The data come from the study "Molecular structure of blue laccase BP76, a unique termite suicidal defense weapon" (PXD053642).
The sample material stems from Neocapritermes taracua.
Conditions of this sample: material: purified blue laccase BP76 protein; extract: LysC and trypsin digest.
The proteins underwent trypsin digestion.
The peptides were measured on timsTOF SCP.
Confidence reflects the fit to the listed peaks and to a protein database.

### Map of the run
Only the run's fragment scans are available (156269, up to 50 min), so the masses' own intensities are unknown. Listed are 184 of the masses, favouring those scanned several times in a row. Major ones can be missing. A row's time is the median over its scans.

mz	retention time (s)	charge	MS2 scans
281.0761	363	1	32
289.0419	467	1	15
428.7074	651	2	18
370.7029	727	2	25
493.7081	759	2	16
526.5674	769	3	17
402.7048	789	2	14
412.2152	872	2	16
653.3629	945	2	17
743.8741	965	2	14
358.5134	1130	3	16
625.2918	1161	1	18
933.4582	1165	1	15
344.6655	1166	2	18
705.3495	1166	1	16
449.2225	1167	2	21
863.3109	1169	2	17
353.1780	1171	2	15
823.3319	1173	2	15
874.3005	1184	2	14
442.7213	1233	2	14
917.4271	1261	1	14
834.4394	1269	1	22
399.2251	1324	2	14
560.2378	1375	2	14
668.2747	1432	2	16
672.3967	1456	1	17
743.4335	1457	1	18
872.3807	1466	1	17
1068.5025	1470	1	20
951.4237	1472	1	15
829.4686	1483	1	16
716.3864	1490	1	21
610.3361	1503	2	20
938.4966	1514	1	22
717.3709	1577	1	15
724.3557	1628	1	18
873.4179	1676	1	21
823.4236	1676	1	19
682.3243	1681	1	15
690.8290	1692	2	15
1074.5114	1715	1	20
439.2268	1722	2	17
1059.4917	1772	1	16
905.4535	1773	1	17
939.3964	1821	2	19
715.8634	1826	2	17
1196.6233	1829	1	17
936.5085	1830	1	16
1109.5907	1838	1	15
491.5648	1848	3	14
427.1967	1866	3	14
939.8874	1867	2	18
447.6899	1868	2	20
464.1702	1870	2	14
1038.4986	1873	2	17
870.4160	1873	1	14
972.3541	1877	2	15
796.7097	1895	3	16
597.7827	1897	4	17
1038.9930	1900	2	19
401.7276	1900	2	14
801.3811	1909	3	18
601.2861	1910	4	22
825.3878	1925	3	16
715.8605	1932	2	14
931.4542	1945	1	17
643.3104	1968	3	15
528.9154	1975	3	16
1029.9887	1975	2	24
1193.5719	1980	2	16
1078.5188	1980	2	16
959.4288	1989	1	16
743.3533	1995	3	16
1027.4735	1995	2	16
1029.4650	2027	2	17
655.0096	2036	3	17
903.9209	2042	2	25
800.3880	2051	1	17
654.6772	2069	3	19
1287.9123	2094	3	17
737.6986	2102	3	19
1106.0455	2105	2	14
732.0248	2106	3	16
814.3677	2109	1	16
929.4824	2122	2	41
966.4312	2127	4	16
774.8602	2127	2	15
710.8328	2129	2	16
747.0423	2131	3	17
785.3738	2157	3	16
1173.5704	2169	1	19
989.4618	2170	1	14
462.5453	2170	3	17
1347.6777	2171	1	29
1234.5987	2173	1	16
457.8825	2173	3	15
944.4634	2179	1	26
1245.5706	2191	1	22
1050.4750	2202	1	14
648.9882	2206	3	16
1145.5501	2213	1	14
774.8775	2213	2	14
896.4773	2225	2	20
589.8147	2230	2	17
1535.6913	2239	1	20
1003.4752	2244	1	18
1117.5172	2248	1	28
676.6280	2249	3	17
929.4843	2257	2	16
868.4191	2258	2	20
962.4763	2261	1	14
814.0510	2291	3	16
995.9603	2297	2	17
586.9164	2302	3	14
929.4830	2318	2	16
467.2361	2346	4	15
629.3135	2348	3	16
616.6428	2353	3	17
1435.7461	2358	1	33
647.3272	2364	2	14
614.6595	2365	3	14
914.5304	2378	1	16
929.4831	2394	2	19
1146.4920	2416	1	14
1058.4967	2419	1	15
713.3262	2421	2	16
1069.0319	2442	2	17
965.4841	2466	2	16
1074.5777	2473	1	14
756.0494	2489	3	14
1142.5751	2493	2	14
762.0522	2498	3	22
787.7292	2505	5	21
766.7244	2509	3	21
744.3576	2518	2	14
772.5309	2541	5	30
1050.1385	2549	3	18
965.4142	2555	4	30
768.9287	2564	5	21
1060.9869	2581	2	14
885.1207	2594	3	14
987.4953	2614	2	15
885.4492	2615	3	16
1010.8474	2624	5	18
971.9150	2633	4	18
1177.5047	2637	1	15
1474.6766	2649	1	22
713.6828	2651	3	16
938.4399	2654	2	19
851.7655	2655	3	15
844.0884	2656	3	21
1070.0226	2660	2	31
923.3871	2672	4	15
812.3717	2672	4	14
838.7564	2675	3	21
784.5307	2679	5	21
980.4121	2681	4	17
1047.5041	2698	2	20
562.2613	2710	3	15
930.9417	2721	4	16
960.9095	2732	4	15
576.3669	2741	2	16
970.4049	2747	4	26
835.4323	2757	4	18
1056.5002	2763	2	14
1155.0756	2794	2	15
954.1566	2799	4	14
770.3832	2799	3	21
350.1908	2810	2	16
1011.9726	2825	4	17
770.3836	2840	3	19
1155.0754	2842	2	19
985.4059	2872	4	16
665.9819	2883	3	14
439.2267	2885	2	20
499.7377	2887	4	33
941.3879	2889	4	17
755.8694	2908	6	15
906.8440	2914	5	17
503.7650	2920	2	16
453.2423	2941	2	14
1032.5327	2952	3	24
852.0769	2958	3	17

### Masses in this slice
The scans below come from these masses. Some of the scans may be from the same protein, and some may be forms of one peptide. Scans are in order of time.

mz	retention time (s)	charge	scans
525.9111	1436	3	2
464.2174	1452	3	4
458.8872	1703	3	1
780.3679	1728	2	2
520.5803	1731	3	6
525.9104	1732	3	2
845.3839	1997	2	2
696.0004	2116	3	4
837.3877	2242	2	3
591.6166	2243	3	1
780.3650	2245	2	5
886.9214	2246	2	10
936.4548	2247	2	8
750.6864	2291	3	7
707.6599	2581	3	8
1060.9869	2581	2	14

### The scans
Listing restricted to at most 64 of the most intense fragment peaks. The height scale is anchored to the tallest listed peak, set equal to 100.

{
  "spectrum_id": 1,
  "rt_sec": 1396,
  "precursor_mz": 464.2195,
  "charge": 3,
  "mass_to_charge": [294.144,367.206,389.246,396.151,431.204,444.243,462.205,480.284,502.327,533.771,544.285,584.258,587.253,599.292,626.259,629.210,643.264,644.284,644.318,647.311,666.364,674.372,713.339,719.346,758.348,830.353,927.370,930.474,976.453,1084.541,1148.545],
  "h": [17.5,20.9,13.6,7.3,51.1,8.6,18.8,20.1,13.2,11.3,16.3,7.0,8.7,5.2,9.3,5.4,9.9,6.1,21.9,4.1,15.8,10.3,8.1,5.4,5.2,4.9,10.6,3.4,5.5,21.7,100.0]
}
Interpreted peaks: y9 at 1148.545; y3 at 431.204; y3-CH4SO at 367.206; y2 at 294.144; y4 at 544.285; y5-NH3 at 713.339; y7-H2O at 976.453; b7-NH3 at 830.353
Rank 1: QNPGTYWIHM[+15.9949]K
Confidence: 0.55
Other candidates: something unlisted (prob. 0.45)
Protein: Laccase BP76 (A0A0S3AND7, Neocapritermes taracua), if the peptide is right

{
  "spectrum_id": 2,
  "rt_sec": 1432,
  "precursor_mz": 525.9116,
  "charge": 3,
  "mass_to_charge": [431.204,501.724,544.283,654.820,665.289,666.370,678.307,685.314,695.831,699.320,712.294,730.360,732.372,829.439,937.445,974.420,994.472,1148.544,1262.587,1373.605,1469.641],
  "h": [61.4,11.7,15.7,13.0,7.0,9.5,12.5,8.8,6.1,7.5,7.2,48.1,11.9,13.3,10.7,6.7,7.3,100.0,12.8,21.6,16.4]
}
Interpreted peaks: y9 at 1148.544; y3 at 431.204; y5 at 730.360; y11-NH3 at 1373.605; y4 at 544.283; y10 at 1262.587; y5-CH4SO at 666.370; y7 at 994.472; b7-H2O at 665.289; y11^2 at 695.831
Rank 1: ANQNPGTYWIHM[+15.9949]K
Confidence: 0.99
Protein: Laccase BP76 (A0A0S3AND7, Neocapritermes taracua)

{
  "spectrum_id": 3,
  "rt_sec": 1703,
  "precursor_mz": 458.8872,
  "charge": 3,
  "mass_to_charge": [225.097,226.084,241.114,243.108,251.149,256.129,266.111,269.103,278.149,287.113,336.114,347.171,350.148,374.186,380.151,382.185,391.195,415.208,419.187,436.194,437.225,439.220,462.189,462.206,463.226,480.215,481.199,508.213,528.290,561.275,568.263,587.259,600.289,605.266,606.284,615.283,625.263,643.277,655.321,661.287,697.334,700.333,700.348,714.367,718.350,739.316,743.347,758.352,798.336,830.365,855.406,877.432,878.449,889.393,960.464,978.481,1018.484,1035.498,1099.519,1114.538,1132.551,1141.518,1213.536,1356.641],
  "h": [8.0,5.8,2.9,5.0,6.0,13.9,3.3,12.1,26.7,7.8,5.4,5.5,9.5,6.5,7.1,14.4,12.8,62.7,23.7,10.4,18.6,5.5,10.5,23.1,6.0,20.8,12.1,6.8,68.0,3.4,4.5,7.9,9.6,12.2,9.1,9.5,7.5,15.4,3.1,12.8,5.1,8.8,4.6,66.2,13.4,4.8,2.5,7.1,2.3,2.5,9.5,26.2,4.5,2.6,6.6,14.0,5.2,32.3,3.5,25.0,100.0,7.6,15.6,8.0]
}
Interpreted peaks: y9 at 1132.551; y4 at 528.290; y5 at 714.367; y3 at 415.208; y8 at 1035.498; y2 at 278.149; y6 at 877.432; y9-H2O at 1114.538; PGTY internal at 419.187; b5-H2O at 480.215; WIH internal at 437.225; b6-H2O at 643.277; IHM internal at 382.185; y7 at 978.481; PGT internal at 256.129; PGTYWI internal at 718.350; b6 at 661.287; PGTYW internal at 605.266; b5-NH3 at 481.199; HM internal at 269.103; YWIH internal at 600.289; y10-NH3^2 at 615.283; YW internal at 350.148; b2-H2O at 225.097; b4-NH3 at 380.151; GTYW internal at 508.213; IH internal at 251.149; YWI internal at 463.226; b2-NH3 at 226.084; y6^2 at 439.220; y8-NH3 at 1018.484; y5-NH3 at 697.334; b2 at 243.108; WIHM internal at 568.263
Rank 1: QNPGTYWIHMK
Confidence: 0.99
Protein: Laccase BP76 (A0A0S3AND7, Neocapritermes taracua)

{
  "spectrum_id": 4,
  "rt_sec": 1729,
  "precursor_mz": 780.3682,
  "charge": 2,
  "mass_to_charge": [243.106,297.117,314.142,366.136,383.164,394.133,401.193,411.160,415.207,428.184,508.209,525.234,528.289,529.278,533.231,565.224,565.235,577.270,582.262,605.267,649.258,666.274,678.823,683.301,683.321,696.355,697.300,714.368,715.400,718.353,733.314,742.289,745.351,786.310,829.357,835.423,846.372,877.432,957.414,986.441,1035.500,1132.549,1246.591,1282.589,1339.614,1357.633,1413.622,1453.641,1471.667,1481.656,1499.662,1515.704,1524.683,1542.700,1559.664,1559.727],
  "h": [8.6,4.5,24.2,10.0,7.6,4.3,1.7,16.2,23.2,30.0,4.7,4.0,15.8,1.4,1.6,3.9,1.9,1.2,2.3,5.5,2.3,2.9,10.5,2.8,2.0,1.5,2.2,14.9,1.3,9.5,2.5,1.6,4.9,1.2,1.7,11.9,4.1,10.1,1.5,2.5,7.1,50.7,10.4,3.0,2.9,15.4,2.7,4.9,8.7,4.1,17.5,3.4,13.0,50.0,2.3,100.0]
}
Against scan 2, this peptide measures about 15.99 Da lighter. Shifted by that mass: that scan's y3 to 415.207, y4 to 528.289, y5 to 714.368, y9 to 1132.549, y10 to 1246.591.
Interpreted peaks: prec at 1559.727; y9 at 1132.549; b4 at 428.184; b3 at 314.142; y3 at 415.207; b4-NH3 at 411.160; y4 at 528.289; y11-NH3 at 1357.633; y5 at 714.368; y11-H2O^2 at 678.823; y10 at 1246.591; y6 at 877.432; PGTYWI internal at 718.353; y12-NH3 at 1471.667; NQ internal at 243.106; y8 at 1035.500; PGTYW internal at 605.267; b5-NH3 at 508.209; b3-NH3 at 297.117; b8 at 846.372; b5 at 525.234; b11 at 1282.589; b7-NH3 at 666.274; b7 at 683.301; b12 at 1413.622; b6 at 582.262; b6-NH3 at 565.235
Rank 1: ANQNPGTYWIHMK
Confidence: 0.99
Protein: Laccase BP76 (A0A0S3AND7, Neocapritermes taracua)

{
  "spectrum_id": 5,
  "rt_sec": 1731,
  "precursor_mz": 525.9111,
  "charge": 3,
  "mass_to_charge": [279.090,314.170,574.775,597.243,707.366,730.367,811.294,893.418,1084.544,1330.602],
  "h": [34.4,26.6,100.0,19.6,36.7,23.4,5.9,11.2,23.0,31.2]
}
Interpreted peaks: y9^2 at 574.775; y5 at 730.367; y6 at 893.418
Rank 1: ANQNPGTYWIHM[+15.9949]K
Confidence: 0.85
Other candidates: something unlisted (prob. 0.15)
Protein: Laccase BP76 (A0A0S3AND7, Neocapritermes taracua)

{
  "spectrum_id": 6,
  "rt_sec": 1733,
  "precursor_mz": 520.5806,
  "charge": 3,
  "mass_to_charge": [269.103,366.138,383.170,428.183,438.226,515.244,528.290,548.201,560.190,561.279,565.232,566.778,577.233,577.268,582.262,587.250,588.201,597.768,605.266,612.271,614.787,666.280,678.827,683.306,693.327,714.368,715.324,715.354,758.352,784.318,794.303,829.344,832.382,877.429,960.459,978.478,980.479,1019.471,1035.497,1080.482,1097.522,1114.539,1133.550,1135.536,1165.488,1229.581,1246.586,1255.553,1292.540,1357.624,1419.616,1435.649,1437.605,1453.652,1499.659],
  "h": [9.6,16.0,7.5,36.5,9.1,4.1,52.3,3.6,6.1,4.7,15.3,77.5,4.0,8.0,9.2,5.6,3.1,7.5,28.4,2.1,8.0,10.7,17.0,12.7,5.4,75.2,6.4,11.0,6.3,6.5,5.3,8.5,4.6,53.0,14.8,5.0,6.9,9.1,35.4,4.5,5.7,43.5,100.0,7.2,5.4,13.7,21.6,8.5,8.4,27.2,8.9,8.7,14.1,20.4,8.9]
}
Same neutral mass as scan 4, at another charge and at about the same time. Shared peaks include that scan's b4, b6, b7, y4, y5, y6, y8 and y10.
Interpreted peaks: y9^2 at 566.778; y5 at 714.368; y6 at 877.429; y4 at 528.290; y9-H2O at 1114.539; b4 at 428.183; y8 at 1035.497; PGTYW internal at 605.266; y11-NH3 at 1357.624; y10 at 1246.586; y11-H2O^2 at 678.827; b6-NH3 at 565.232; y7-H2O at 960.459; b7 at 683.306; b7-NH3 at 666.280; HM internal at 269.103; b6 at 582.262; b8-NH3 at 829.344; y10-H2O^2 at 614.787; y7 at 978.478
Rank 1: ANQNPGTYWIHMK
Confidence: 0.99
Protein: Laccase BP76 (A0A0S3AND7, Neocapritermes taracua)

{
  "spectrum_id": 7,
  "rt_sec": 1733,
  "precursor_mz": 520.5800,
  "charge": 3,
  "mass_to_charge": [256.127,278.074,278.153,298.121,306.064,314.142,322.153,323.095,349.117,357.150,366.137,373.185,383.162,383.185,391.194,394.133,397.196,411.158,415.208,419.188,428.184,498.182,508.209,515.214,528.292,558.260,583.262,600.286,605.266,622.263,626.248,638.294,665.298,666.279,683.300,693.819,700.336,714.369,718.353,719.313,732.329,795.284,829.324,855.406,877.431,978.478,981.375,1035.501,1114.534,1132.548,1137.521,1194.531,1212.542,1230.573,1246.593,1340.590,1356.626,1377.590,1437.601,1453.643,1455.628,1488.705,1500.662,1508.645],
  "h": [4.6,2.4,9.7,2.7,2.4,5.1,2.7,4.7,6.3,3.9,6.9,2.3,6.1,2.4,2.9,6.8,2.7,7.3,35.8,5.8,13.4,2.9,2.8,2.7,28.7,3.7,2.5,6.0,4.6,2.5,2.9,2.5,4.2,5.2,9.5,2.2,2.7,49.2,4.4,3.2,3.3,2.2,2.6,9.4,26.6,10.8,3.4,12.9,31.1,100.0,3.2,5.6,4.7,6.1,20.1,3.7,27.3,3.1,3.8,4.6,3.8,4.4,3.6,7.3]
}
Same precursor as scan 6 and at about the same time. Recurring here: that scan's b4, b7, y4, y5, y6, y7, y8 and y10.
Interpreted peaks: y9 at 1132.548; y5 at 714.369; y3 at 415.208; y9-H2O at 1114.534; y4 at 528.292; y11-H2O at 1356.626; y6 at 877.431; y10 at 1246.593; b4 at 428.184; y8 at 1035.501; y7 at 978.478; y2 at 278.153; b7 at 683.300; b4-NH3 at 411.158; YWIH internal at 600.286; PGTY internal at 419.188; b7-NH3 at 666.279; b3 at 314.142; PGT internal at 256.127; PGTYW internal at 605.266; PGTYWI internal at 718.353; y12 at 1488.705; b7-H2O at 665.298; NQN internal at 357.150; y9-NH3^2 at 558.260; b5-NH3 at 508.209; y3-H2O at 397.196
Rank 1: ANQNPGTYWIHMK
Confidence: 0.99
Protein: Laccase BP76 (A0A0S3AND7, Neocapritermes taracua)

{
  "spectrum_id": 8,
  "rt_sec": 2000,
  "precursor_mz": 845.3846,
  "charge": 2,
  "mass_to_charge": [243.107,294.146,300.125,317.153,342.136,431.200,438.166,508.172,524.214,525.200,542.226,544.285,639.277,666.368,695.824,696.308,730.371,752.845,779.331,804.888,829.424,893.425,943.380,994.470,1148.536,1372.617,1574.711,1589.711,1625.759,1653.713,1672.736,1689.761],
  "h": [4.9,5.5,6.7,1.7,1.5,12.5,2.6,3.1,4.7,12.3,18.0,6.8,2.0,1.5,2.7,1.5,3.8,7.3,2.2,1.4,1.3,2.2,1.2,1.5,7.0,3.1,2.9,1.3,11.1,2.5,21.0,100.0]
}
Compared with scan 2, this peptide measures about 114.04 Da heavier. The peaks in common include scan 2's y3, y4, y5, y7, y9 and y11^2.
Interpreted peaks: prec at 1689.761; b5 at 542.226; y3 at 431.200; b5-NH3 at 525.200; y12^2 at 752.845; y9 at 1148.536; y4 at 544.285; b3 at 300.125; y2 at 294.146; b5-H2O at 524.214; y5 at 730.371; y11-H2O at 1372.617; y11^2 at 695.824; b8-H2O at 779.331; y6 at 893.425; b6 at 639.277; y5-CH4SO at 666.368; y7 at 994.470; y6-CH4SO at 829.424; b9-NH3 at 943.380
Rank 1: NANQNPGTYWIHM[+15.9949]K
Confidence: 0.99
Protein: Laccase BP76 (A0A0S3AND7, Neocapritermes taracua)

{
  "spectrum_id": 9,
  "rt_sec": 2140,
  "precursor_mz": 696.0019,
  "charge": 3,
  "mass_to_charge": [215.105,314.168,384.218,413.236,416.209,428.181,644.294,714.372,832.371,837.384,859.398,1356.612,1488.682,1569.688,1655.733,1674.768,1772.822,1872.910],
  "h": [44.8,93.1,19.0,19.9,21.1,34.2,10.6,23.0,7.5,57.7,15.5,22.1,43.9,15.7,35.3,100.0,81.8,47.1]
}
Against scan 7, the neutral mass is about 526.27 Da heavier. Shared peaks include that scan's y5 and y12. Shifted by that mass: scan 7's y10 to 1772.822 (y15 here).
Interpreted peaks: b3 at 314.168; y15 at 1772.822; y14^2 at 837.384; b2 at 215.105; y12 at 1488.682; y14-H2O at 1655.733; y5 at 714.372; b4 at 413.236; VVNA internal at 384.218
Rank 1: DVVVNANQNPGTYWIHMK
Confidence: 0.90
Protein: Laccase BP76 (A0A0S3AND7, Neocapritermes taracua)

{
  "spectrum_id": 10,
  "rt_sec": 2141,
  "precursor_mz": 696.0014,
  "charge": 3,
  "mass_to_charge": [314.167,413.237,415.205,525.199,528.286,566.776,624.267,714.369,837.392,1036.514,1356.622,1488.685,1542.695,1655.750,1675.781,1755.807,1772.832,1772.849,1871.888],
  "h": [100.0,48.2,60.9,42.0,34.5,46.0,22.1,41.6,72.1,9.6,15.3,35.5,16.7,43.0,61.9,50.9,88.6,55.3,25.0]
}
Same precursor as scan 9 and at about the same time. The peaks in common include scan 9's b3, b4, y5, y12, y14^2 and y15.
Interpreted peaks: b3 at 314.167; y14^2 at 837.392; y3 at 415.205; y15 at 1772.849; y15-NH3 at 1755.807; b4 at 413.237; y9^2 at 566.776; y14-H2O at 1655.750; y5 at 714.369; y12 at 1488.685; y4 at 528.286; y16 at 1871.888; y13-NH3 at 1542.695; y11-H2O at 1356.622
Rank 1: DVVVNANQNPGTYWIHMK
Confidence: 0.90
Protein: Laccase BP76 (A0A0S3AND7, Neocapritermes taracua)

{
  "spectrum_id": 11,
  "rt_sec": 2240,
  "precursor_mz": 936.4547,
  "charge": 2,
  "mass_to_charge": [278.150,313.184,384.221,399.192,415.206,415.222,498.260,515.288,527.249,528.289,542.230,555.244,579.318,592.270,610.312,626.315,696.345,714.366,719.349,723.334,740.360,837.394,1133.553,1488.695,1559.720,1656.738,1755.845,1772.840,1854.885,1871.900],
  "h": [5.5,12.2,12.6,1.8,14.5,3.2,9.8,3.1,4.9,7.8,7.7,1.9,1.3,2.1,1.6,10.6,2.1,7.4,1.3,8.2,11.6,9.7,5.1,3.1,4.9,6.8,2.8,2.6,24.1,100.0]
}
Compared with scan 10, this peptide measures about 214.09 Da lighter. Shared peaks include that scan's y3, y4, y5, y12, y14^2 and y15.
Interpreted peaks: prec at 1871.900; y3 at 415.206; b4 at 384.221; b3 at 313.184; b7 at 740.360; b6 at 626.315; b5 at 498.260; y14^2 at 837.394; b7-NH3 at 723.334; y4 at 528.289; y5 at 714.366; y14-NH3 at 1656.738; y2 at 278.150; y13 at 1559.720; y12 at 1488.695; y15 at 1772.840; VNAN internal at 399.192
Rank 1: VVNANQNPGTYWIHMK
Confidence: 0.99
Protein: Laccase BP76 (A0A0S3AND7, Neocapritermes taracua)

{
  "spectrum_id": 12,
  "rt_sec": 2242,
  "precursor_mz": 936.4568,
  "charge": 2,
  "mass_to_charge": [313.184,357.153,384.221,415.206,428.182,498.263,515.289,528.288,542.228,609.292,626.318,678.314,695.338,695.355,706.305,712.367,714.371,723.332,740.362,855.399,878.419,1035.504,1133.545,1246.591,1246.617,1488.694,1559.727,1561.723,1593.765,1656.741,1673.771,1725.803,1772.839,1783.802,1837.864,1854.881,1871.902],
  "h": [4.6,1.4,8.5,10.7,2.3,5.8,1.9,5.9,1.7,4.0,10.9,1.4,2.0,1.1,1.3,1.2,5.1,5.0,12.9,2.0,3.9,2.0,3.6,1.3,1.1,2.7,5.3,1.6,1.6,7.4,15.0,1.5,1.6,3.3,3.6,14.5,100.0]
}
Same precursor as scan 11 and at about the same time. Shared peaks include that scan's b6, b7, y3, y4, y5, y12, y13 and y15.
Interpreted peaks: prec at 1871.902; y14 at 1673.771; b7 at 740.362; b6 at 626.318; y3 at 415.206; b4 at 384.221; y14-NH3 at 1656.741; y4 at 528.288; b5 at 498.263; y13 at 1559.727; y5 at 714.371; b7-NH3 at 723.332; b3 at 313.184; b6-NH3 at 609.292; y12 at 1488.694; NANQ internal at 428.182; y8 at 1035.504; y15 at 1772.839; b15 at 1725.803; y10 at 1246.591; a7 at 712.367
Rank 1: VVNANQNPGTYWIHMK
Confidence: 0.99
Protein: Laccase BP76 (A0A0S3AND7, Neocapritermes taracua)

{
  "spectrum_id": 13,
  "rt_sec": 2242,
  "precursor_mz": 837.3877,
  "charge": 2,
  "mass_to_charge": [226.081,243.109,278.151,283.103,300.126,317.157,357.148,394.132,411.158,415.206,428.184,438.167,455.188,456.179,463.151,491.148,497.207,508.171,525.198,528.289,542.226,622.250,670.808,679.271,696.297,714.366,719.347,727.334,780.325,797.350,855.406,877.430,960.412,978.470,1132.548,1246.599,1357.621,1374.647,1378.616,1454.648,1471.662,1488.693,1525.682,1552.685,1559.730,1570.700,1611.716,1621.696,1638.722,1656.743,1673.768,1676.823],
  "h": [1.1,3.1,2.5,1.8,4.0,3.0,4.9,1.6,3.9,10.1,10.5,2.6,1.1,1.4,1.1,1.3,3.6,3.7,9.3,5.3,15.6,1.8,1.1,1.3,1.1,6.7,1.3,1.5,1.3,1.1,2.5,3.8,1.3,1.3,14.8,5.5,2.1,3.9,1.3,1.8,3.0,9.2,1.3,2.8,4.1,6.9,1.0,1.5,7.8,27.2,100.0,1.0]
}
Compared with scan 8, this peptide measures about 15.99 Da lighter. The peaks in common include that scan's b3 and b5. Moved by the same mass: that scan's y2 to 278.151, y3 to 415.206, y4 to 528.289, y5 to 714.366, y6 to 877.430.
Interpreted peaks: prec at 1673.768; b5 at 542.226; y9 at 1132.548; b4 at 428.184; y3 at 415.206; b5-NH3 at 525.198; y12 at 1488.693; y5 at 714.366; y10 at 1246.599; y4 at 528.289; NQN internal at 357.148; y13 at 1559.730; b3 at 300.126; b4-NH3 at 411.158; y11 at 1374.647; y6 at 877.430; y12-NH3 at 1471.662; y2 at 278.151; y11-NH3 at 1357.621; b6-NH3 at 622.250; b3-NH3 at 283.103; y7 at 978.470; b9 at 960.412; b8-NH3 at 780.325; b7-NH3 at 679.271; b12-H2O at 1378.616; b7 at 696.297; b8 at 797.350
Rank 1: NANQNPGTYWIHMK
Confidence: 0.99
Protein: Laccase BP76 (A0A0S3AND7, Neocapritermes taracua)

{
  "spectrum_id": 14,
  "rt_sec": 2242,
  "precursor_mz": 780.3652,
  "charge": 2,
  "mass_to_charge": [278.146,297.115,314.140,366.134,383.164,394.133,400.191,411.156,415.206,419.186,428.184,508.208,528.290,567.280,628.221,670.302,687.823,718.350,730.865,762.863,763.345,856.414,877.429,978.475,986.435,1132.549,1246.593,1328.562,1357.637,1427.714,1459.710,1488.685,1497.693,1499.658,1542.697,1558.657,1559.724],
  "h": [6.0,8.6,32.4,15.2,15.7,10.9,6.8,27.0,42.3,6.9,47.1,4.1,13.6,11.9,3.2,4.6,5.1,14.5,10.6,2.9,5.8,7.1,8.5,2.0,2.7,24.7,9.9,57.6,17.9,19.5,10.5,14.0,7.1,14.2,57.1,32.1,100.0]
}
The same neutral mass as scan 7, at another charge, but 8 min later. Shared peaks include scan 7's y2, y3, y4, y6, y7, y9, y10 and y12.
Interpreted peaks: prec at 1559.724; b4 at 428.184; y3 at 415.206; b3 at 314.140; b4-NH3 at 411.156; y9 at 1132.549; PGTYWI internal at 718.350; y12 at 1488.685; y4 at 528.290; y10 at 1246.593; b3-NH3 at 297.115; y6 at 877.429; PGTY internal at 419.186; a4 at 400.191; y2 at 278.146; y11^2 at 687.823; b5-NH3 at 508.208; y7 at 978.475
Rank 1: ANQNPGTYWIHMK
Confidence: 0.99
Protein: Laccase BP76 (A0A0S3AND7, Neocapritermes taracua)

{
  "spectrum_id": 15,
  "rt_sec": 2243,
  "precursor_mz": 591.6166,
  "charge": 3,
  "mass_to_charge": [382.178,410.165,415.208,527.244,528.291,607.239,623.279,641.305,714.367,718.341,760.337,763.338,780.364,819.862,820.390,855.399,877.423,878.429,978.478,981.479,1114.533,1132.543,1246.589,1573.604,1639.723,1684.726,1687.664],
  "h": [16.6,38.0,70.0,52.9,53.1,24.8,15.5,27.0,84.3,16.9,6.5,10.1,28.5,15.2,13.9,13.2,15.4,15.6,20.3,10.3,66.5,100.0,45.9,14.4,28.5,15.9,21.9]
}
Compared with scan 11, the neutral mass is about 99.07 Da lighter. Shared peaks include that scan's y3, y4 and y5. Shifted by that mass: scan 11's b6 to 527.244 (b5 here).
Interpreted peaks: y9 at 1132.543; y5 at 714.367; y3 at 415.208; y9-H2O at 1114.533; y4 at 528.291; b5 at 527.244; y10 at 1246.589; y13^2 at 780.364; y7 at 978.478; y6 13C at 878.429; b6-H2O at 623.279; y6 at 877.423
Rank 1: VNANQNPGTYWIHMK
Confidence: 0.99
Protein: Laccase BP76 (A0A0S3AND7, Neocapritermes taracua)

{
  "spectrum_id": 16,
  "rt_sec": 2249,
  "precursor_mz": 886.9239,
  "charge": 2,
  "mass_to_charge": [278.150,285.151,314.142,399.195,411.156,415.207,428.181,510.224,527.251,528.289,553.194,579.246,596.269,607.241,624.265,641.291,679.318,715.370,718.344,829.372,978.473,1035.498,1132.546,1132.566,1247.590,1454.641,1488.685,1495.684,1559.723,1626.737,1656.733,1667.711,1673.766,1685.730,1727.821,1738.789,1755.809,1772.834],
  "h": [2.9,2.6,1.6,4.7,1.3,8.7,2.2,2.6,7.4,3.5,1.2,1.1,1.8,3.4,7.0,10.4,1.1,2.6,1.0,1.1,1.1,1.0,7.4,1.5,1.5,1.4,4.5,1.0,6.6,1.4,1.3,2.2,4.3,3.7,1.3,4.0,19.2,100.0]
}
Same neutral mass as scan 15, in a different charge state and at about the same time. The peaks in common include that scan's b5, y3, y4, y7 and y9.
Interpreted peaks: prec at 1772.834; b6 at 641.291; y3 at 415.207; b5 at 527.251; y9 at 1132.546; b6-NH3 at 624.265; y13 at 1559.723; b4 at 399.195; y12 at 1488.685; y14 at 1673.766; y4 at 528.289; y2 at 278.150; b5-NH3 at 510.224; b3 at 285.151; NANQ internal at 428.181; ANQ internal at 314.142; b14 at 1626.737; y14-NH3 at 1656.733; y7 at 978.473; y11-NH3^2 at 679.318; PGTYWI internal at 718.344; y8 at 1035.498; b13 at 1495.684
Rank 1: VNANQNPGTYWIHMK
Confidence: 0.99
Protein: Laccase BP76 (A0A0S3AND7, Neocapritermes taracua)

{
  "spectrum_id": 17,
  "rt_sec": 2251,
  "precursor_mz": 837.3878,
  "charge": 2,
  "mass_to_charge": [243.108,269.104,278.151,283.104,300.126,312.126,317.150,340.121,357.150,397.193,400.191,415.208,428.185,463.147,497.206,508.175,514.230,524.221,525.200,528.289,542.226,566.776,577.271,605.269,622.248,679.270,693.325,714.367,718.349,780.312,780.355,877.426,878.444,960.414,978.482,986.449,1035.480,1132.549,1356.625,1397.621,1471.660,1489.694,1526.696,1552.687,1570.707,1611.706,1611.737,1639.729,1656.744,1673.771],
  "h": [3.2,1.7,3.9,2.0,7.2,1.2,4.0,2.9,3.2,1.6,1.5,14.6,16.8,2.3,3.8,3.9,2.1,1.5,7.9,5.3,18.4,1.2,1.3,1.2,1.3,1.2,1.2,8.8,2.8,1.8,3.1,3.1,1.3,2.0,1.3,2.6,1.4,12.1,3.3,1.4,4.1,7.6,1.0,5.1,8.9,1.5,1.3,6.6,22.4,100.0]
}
Same precursor as scan 13 and at about the same time. Shared peaks include that scan's b9, y2, y3, y4, y5, y6, y7 and y9.
Interpreted peaks: prec at 1673.771; b5 at 542.226; b4 at 428.185; y3 at 415.208; y9 at 1132.549; y5 at 714.367; b5-NH3 at 525.200; b3 at 300.126; y4 at 528.289; y12-NH3 at 1471.660; y2 at 278.151; y11-H2O at 1356.625; NQN internal at 357.150; y13^2 at 780.355; y6 at 877.426; PGTYWI internal at 718.349; a5 at 514.230; b3-NH3 at 283.104; b9 at 960.414; b8-NH3 at 780.312; b5-H2O at 524.221; a4 at 400.191; y8 at 1035.480; b6-NH3 at 622.248; y7 at 978.482; y9^2 at 566.776; PGTYW internal at 605.269; b7-NH3 at 679.270
Rank 1: NANQNPGTYWIHMK
Confidence: 0.99
Protein: Laccase BP76 (A0A0S3AND7, Neocapritermes taracua)

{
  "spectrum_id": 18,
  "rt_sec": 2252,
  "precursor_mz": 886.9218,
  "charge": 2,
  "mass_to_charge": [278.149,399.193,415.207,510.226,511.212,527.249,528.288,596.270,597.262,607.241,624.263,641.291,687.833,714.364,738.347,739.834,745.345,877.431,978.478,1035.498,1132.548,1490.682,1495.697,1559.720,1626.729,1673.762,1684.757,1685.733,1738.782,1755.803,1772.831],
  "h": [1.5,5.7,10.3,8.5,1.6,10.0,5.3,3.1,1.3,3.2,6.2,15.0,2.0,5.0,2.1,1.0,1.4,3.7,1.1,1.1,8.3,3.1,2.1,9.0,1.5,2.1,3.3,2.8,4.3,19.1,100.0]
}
Same neutral mass as scan 15, in a different charge state and at about the same time. Shared peaks include scan 15's b5, y3, y4, y5, y6, y7 and y9.
Interpreted peaks: prec at 1772.831; b6 at 641.291; y3 at 415.207; b5 at 527.249; y13 at 1559.720; b5-NH3 at 510.226; y9 at 1132.548; b6-NH3 at 624.263; b4 at 399.193; y4 at 528.288; y5 at 714.364; y6 at 877.431; b7 at 738.347; b13 at 1495.697; y14 at 1673.762; y11^2 at 687.833; b14 at 1626.729; y2 at 278.149; y8 at 1035.498; y7 at 978.478; b13-NH3^2 at 739.834
Rank 1: VNANQNPGTYWIHMK
Confidence: 0.99
Protein: Laccase BP76 (A0A0S3AND7, Neocapritermes taracua)

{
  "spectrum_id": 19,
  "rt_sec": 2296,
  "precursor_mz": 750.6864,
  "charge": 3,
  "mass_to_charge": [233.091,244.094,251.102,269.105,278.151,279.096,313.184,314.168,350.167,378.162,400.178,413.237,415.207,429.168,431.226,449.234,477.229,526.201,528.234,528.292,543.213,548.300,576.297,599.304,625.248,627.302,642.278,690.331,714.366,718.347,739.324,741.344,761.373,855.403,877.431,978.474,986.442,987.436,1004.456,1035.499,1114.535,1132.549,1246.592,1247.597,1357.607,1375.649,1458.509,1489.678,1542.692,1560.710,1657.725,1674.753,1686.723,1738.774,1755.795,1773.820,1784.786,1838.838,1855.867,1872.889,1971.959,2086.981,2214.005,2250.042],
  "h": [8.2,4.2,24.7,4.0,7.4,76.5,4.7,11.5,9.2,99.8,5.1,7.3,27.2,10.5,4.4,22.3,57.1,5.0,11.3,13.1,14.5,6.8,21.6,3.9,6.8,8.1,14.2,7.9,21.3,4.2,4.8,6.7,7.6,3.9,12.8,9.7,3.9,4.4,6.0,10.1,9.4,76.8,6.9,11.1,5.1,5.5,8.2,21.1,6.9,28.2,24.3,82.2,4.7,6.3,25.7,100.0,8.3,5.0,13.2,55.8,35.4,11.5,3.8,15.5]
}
Compared with scan 10, this peptide measures about 164.05 Da heavier. Shared peaks include scan 10's y3, y4 and y5.
Interpreted peaks: y15 at 1773.820; b3 at 378.162; y14 at 1674.753; y9 at 1132.549; b2 at 279.096; b4 at 477.229; y16 at 1872.889; y17 at 1971.959; y13 at 1560.710; y3 at 415.207; y15-H2O at 1755.795; a2 at 251.102; y14-NH3 at 1657.725; a4 at 449.234; b5 at 576.297; y5 at 714.366; y12 at 1489.678; prec at 2250.042; y16-NH3 at 1855.867; y4 at 528.292; y6 at 877.431; DVV internal at 314.168; y18 at 2086.981; NANQ[+0.9840] internal at 429.168; y8 at 1035.499; y7 at 978.474; y9-H2O at 1114.535; a3 at 350.167; b6 at 690.331; b7 at 761.373; y2 at 278.151; DVVV internal at 413.237; y13-H2O at 1542.692; y10 at 1246.592; a5 at 548.300; b9 at 1004.456; VVN internal at 313.184; b9-NH3 at 987.436; PGTYWI internal at 718.347; HM internal at 269.105; b9-H2O at 986.442
Rank 1: YDVVVNANQ[+0.9840]NPGTYWIHMK
Confidence: 0.75
Other candidates: YDVVVNAN[+0.9840]QNPGTYWIHMK (prob. 0.25)
Protein: Laccase BP76 (A0A0S3AND7, Neocapritermes taracua)

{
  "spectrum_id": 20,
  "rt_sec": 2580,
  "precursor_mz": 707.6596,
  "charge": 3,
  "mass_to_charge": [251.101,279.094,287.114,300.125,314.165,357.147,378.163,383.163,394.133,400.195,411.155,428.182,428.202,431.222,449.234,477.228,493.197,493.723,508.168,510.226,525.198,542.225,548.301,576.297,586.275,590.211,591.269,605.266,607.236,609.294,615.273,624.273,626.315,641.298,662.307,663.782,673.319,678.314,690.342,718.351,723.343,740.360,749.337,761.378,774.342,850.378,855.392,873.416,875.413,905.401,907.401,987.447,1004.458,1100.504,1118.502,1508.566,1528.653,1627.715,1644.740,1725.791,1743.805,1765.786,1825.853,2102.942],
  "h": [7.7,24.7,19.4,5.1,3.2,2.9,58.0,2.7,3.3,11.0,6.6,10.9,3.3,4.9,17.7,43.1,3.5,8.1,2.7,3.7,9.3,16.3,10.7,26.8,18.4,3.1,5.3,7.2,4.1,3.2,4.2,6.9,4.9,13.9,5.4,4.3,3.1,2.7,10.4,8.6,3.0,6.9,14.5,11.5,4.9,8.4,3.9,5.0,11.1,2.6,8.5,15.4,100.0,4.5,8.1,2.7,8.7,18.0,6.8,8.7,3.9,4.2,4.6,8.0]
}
Interpreted peaks: y8 at 1004.458; b3 at 378.163; b4 at 477.228; b5 at 576.297; b2 at 279.094; y2 at 287.114; y4 at 586.275; y14-NH3 at 1627.715; a4 at 449.234; y5 at 749.337; b7 at 761.378; b8 at 875.413; y3 at 400.195; NANQ internal at 428.182; a5 at 548.301; b6 at 690.342; y13-NH3 at 1528.653; y15-H2O at 1725.791; PGTYWI internal at 718.351; y7 at 907.401; y6 at 850.378; y9 at 1118.502; y8-H2O^2 at 493.723; a2 at 251.101; PGTYW internal at 605.266; y14 at 1644.740; NAN internal at 300.125; y16-NH3 at 1825.853; b10-NH3 at 1100.504; y10-NH3^2 at 615.273; y15 at 1743.805; DVV internal at 314.165; b6-NH3 at 673.319; NQN internal at 357.147
Rank 1: YDVVVNANQNPGTYWIHM
Confidence: 0.99
Protein: Laccase BP76 (A0A0S3AND7, Neocapritermes taracua)

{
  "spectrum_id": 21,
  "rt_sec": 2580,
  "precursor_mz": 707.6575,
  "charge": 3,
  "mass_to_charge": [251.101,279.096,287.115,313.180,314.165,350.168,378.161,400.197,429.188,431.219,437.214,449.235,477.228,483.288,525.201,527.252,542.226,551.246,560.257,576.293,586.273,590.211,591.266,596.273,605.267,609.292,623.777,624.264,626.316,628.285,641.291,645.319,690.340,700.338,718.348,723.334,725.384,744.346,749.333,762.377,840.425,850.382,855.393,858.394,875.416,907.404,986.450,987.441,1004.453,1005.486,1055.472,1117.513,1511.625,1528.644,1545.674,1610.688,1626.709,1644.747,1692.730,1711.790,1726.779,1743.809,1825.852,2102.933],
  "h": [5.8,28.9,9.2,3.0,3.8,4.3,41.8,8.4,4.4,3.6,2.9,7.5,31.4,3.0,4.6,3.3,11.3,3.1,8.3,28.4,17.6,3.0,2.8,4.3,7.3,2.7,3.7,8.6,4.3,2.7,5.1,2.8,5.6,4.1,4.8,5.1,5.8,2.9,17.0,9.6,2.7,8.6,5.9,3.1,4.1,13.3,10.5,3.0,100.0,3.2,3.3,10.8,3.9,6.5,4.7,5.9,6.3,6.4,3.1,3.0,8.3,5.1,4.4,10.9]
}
Same precursor as scan 20 and at about the same time. The peaks in common include that scan's y3, y4, y5, y6, y7, y8, y14 and y15.
Interpreted peaks: y8 at 1004.453; b3 at 378.161; b4 at 477.228; b2 at 279.096; b5 at 576.293; y4 at 586.273; y5 at 749.333; y7 at 907.404; b10 at 1117.513; b9-NH3 at 986.450; y2 at 287.115; y6 at 850.382; y3 at 400.197; y15-NH3 at 1726.779; a4 at 449.235; PGTYW internal at 605.267; y13-NH3 at 1528.644; y14 at 1644.747; a2 at 251.101; b6 at 690.340; y15 at 1743.809; PGTYWI internal at 718.348; y13 at 1545.674; y16-NH3 at 1825.852; a3 at 350.168; b8 at 875.416; DVV internal at 314.165; y10^2 at 623.777; b8-NH3 at 858.394; b7-NH3 at 744.346
Rank 1: YDVVVNANQNPGTYWIHM
Confidence: 0.99
Protein: Laccase BP76 (A0A0S3AND7, Neocapritermes taracua)

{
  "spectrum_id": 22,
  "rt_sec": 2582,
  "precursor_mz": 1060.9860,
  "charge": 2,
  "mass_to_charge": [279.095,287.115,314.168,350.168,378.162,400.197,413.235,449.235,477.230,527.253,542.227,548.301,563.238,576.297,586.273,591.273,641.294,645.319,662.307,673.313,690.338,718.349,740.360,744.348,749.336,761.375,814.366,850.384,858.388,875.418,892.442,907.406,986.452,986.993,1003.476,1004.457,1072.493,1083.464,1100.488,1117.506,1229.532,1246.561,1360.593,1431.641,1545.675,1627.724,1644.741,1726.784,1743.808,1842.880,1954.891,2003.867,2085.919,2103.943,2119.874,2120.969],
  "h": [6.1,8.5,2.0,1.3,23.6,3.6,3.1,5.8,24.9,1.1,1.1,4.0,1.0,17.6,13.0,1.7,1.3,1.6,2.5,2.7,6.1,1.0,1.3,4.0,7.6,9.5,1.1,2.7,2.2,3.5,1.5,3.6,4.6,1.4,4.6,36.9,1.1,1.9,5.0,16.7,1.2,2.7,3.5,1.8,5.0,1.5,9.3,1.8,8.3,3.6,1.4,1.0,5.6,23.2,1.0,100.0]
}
The same neutral mass as scan 20, in a different charge state and at about the same time. The peaks in common include scan 20's y3, y4, y5, y6, y7, y8, y14 and y15.
Interpreted peaks: prec at 2120.969; y8 at 1004.457; b4 at 477.230; b3 at 378.162; b5 at 576.297; b10 at 1117.506; y4 at 586.273; b7 at 761.375; y14 at 1644.741; y2 at 287.115; y15 at 1743.808; y5 at 749.336; b6 at 690.338; b2 at 279.095; a4 at 449.235; y13 at 1545.675; b10-NH3 at 1100.488; b17^2 at 986.452; b9 at 1003.476; a5 at 548.301; b7-NH3 at 744.348; y16 at 1842.880; y3 at 400.197; y7 at 907.406; y11 at 1360.593; b8 at 875.418; DVVV internal at 413.235; y6 at 850.384; y10 at 1246.561; b6-NH3 at 673.313; b8-NH3 at 858.388; DVV internal at 314.168; y15-NH3 at 1726.784; y12 at 1431.641; y14-NH3 at 1627.724; b17-NH3 at 1954.891; a3 at 350.168; y10-NH3 at 1229.532; y14-NH3^2 at 814.366; PGTYWI internal at 718.349
Rank 1: YDVVVNANQNPGTYWIHM
Confidence: 0.99
Protein: Laccase BP76 (A0A0S3AND7, Neocapritermes taracua)

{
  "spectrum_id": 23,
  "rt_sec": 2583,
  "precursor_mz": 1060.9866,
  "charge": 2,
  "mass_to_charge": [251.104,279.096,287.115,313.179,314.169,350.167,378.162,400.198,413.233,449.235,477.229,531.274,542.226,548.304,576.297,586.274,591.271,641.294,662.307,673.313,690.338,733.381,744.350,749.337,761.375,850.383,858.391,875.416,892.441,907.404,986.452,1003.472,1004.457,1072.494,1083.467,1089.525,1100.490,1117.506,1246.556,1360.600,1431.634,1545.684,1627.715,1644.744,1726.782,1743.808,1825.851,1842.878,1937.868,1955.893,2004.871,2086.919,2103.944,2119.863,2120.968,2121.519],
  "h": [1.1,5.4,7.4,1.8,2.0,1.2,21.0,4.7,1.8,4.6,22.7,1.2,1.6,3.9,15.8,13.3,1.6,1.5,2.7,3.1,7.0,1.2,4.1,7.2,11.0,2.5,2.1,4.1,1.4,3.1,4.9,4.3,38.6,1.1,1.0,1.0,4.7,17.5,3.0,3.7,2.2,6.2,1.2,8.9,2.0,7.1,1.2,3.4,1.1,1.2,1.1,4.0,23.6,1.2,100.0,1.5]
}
The same precursor as scan 22 and at about the same time. Recurring here: scan 22's y8, y10, y11, y12, y13, y14, y15 and y16.
Interpreted peaks: prec at 2120.968; y8 at 1004.457; b4 at 477.229; b3 at 378.162; b5 at 576.297; y4 at 586.274; b7 at 761.375; y14 at 1644.744; y2 at 287.115; y5 at 749.337; y15 at 1743.808; b6 at 690.338; y13 at 1545.684; b2 at 279.096; y3 at 400.198; b10-NH3 at 1100.490; a4 at 449.235; b9 at 1003.472; b8 at 875.416; b7-NH3 at 744.350; a5 at 548.304; y11 at 1360.600; y16 at 1842.878; y7 at 907.404; b6-NH3 at 673.313; y10 at 1246.556; y6 at 850.383; y12 at 1431.634; b8-NH3 at 858.391; DVV internal at 314.169; y15-NH3 at 1726.782; DVVV internal at 413.233; y16-NH3 at 1825.851; a7 at 733.381; y14-NH3 at 1627.715; a3 at 350.167; a2 at 251.104
Rank 1: YDVVVNANQNPGTYWIHM
Confidence: 0.99
Protein: Laccase BP76 (A0A0S3AND7, Neocapritermes taracua)

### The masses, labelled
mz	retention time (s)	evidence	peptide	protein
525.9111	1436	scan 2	ANQNPGTYWIHM[+15.9949]K	Laccase BP76 (A0A0S3AND7)
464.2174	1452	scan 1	QNPGTYWIHM[+15.9949]K (uncertain)	Laccase BP76 (A0A0S3AND7), if the peptide is right
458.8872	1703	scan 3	QNPGTYWIHMK	Laccase BP76 (A0A0S3AND7)
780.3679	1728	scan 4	ANQNPGTYWIHMK	Laccase BP76 (A0A0S3AND7)
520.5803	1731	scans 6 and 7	ANQNPGTYWIHMK	Laccase BP76 (A0A0S3AND7)
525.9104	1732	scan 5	ANQNPGTYWIHM[+15.9949]K	Laccase BP76 (A0A0S3AND7)
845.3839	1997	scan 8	NANQNPGTYWIHM[+15.9949]K	Laccase BP76 (A0A0S3AND7)
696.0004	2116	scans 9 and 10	DVVVNANQNPGTYWIHMK	Laccase BP76 (A0A0S3AND7)
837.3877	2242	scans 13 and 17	NANQNPGTYWIHMK	Laccase BP76 (A0A0S3AND7)
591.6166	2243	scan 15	VNANQNPGTYWIHMK	Laccase BP76 (A0A0S3AND7)
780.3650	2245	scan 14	ANQNPGTYWIHMK	Laccase BP76 (A0A0S3AND7)
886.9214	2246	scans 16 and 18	VNANQNPGTYWIHMK	Laccase BP76 (A0A0S3AND7)
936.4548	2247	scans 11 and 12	VVNANQNPGTYWIHMK	Laccase BP76 (A0A0S3AND7)
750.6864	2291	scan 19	YDVVVNANQ[+0.9840]NPGTYWIHMK (site uncertain)	Laccase BP76 (A0A0S3AND7)
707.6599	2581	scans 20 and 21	YDVVVNANQNPGTYWIHM	Laccase BP76 (A0A0S3AND7)
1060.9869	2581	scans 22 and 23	YDVVVNANQNPGTYWIHM	Laccase BP76 (A0A0S3AND7)

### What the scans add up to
- Scans 2, 3, 4, 5, 6, 7, 8, 9, 10, 11, 12, 13, 14, 15, 16, 17, 18, 19, 20, 21, 22 and 23: 8 peptides of Laccase BP76 (A0A0S3AND7, Neocapritermes taracua). These scans cover residues 332-350 of its 657 residues. Scan 1 may belong here too.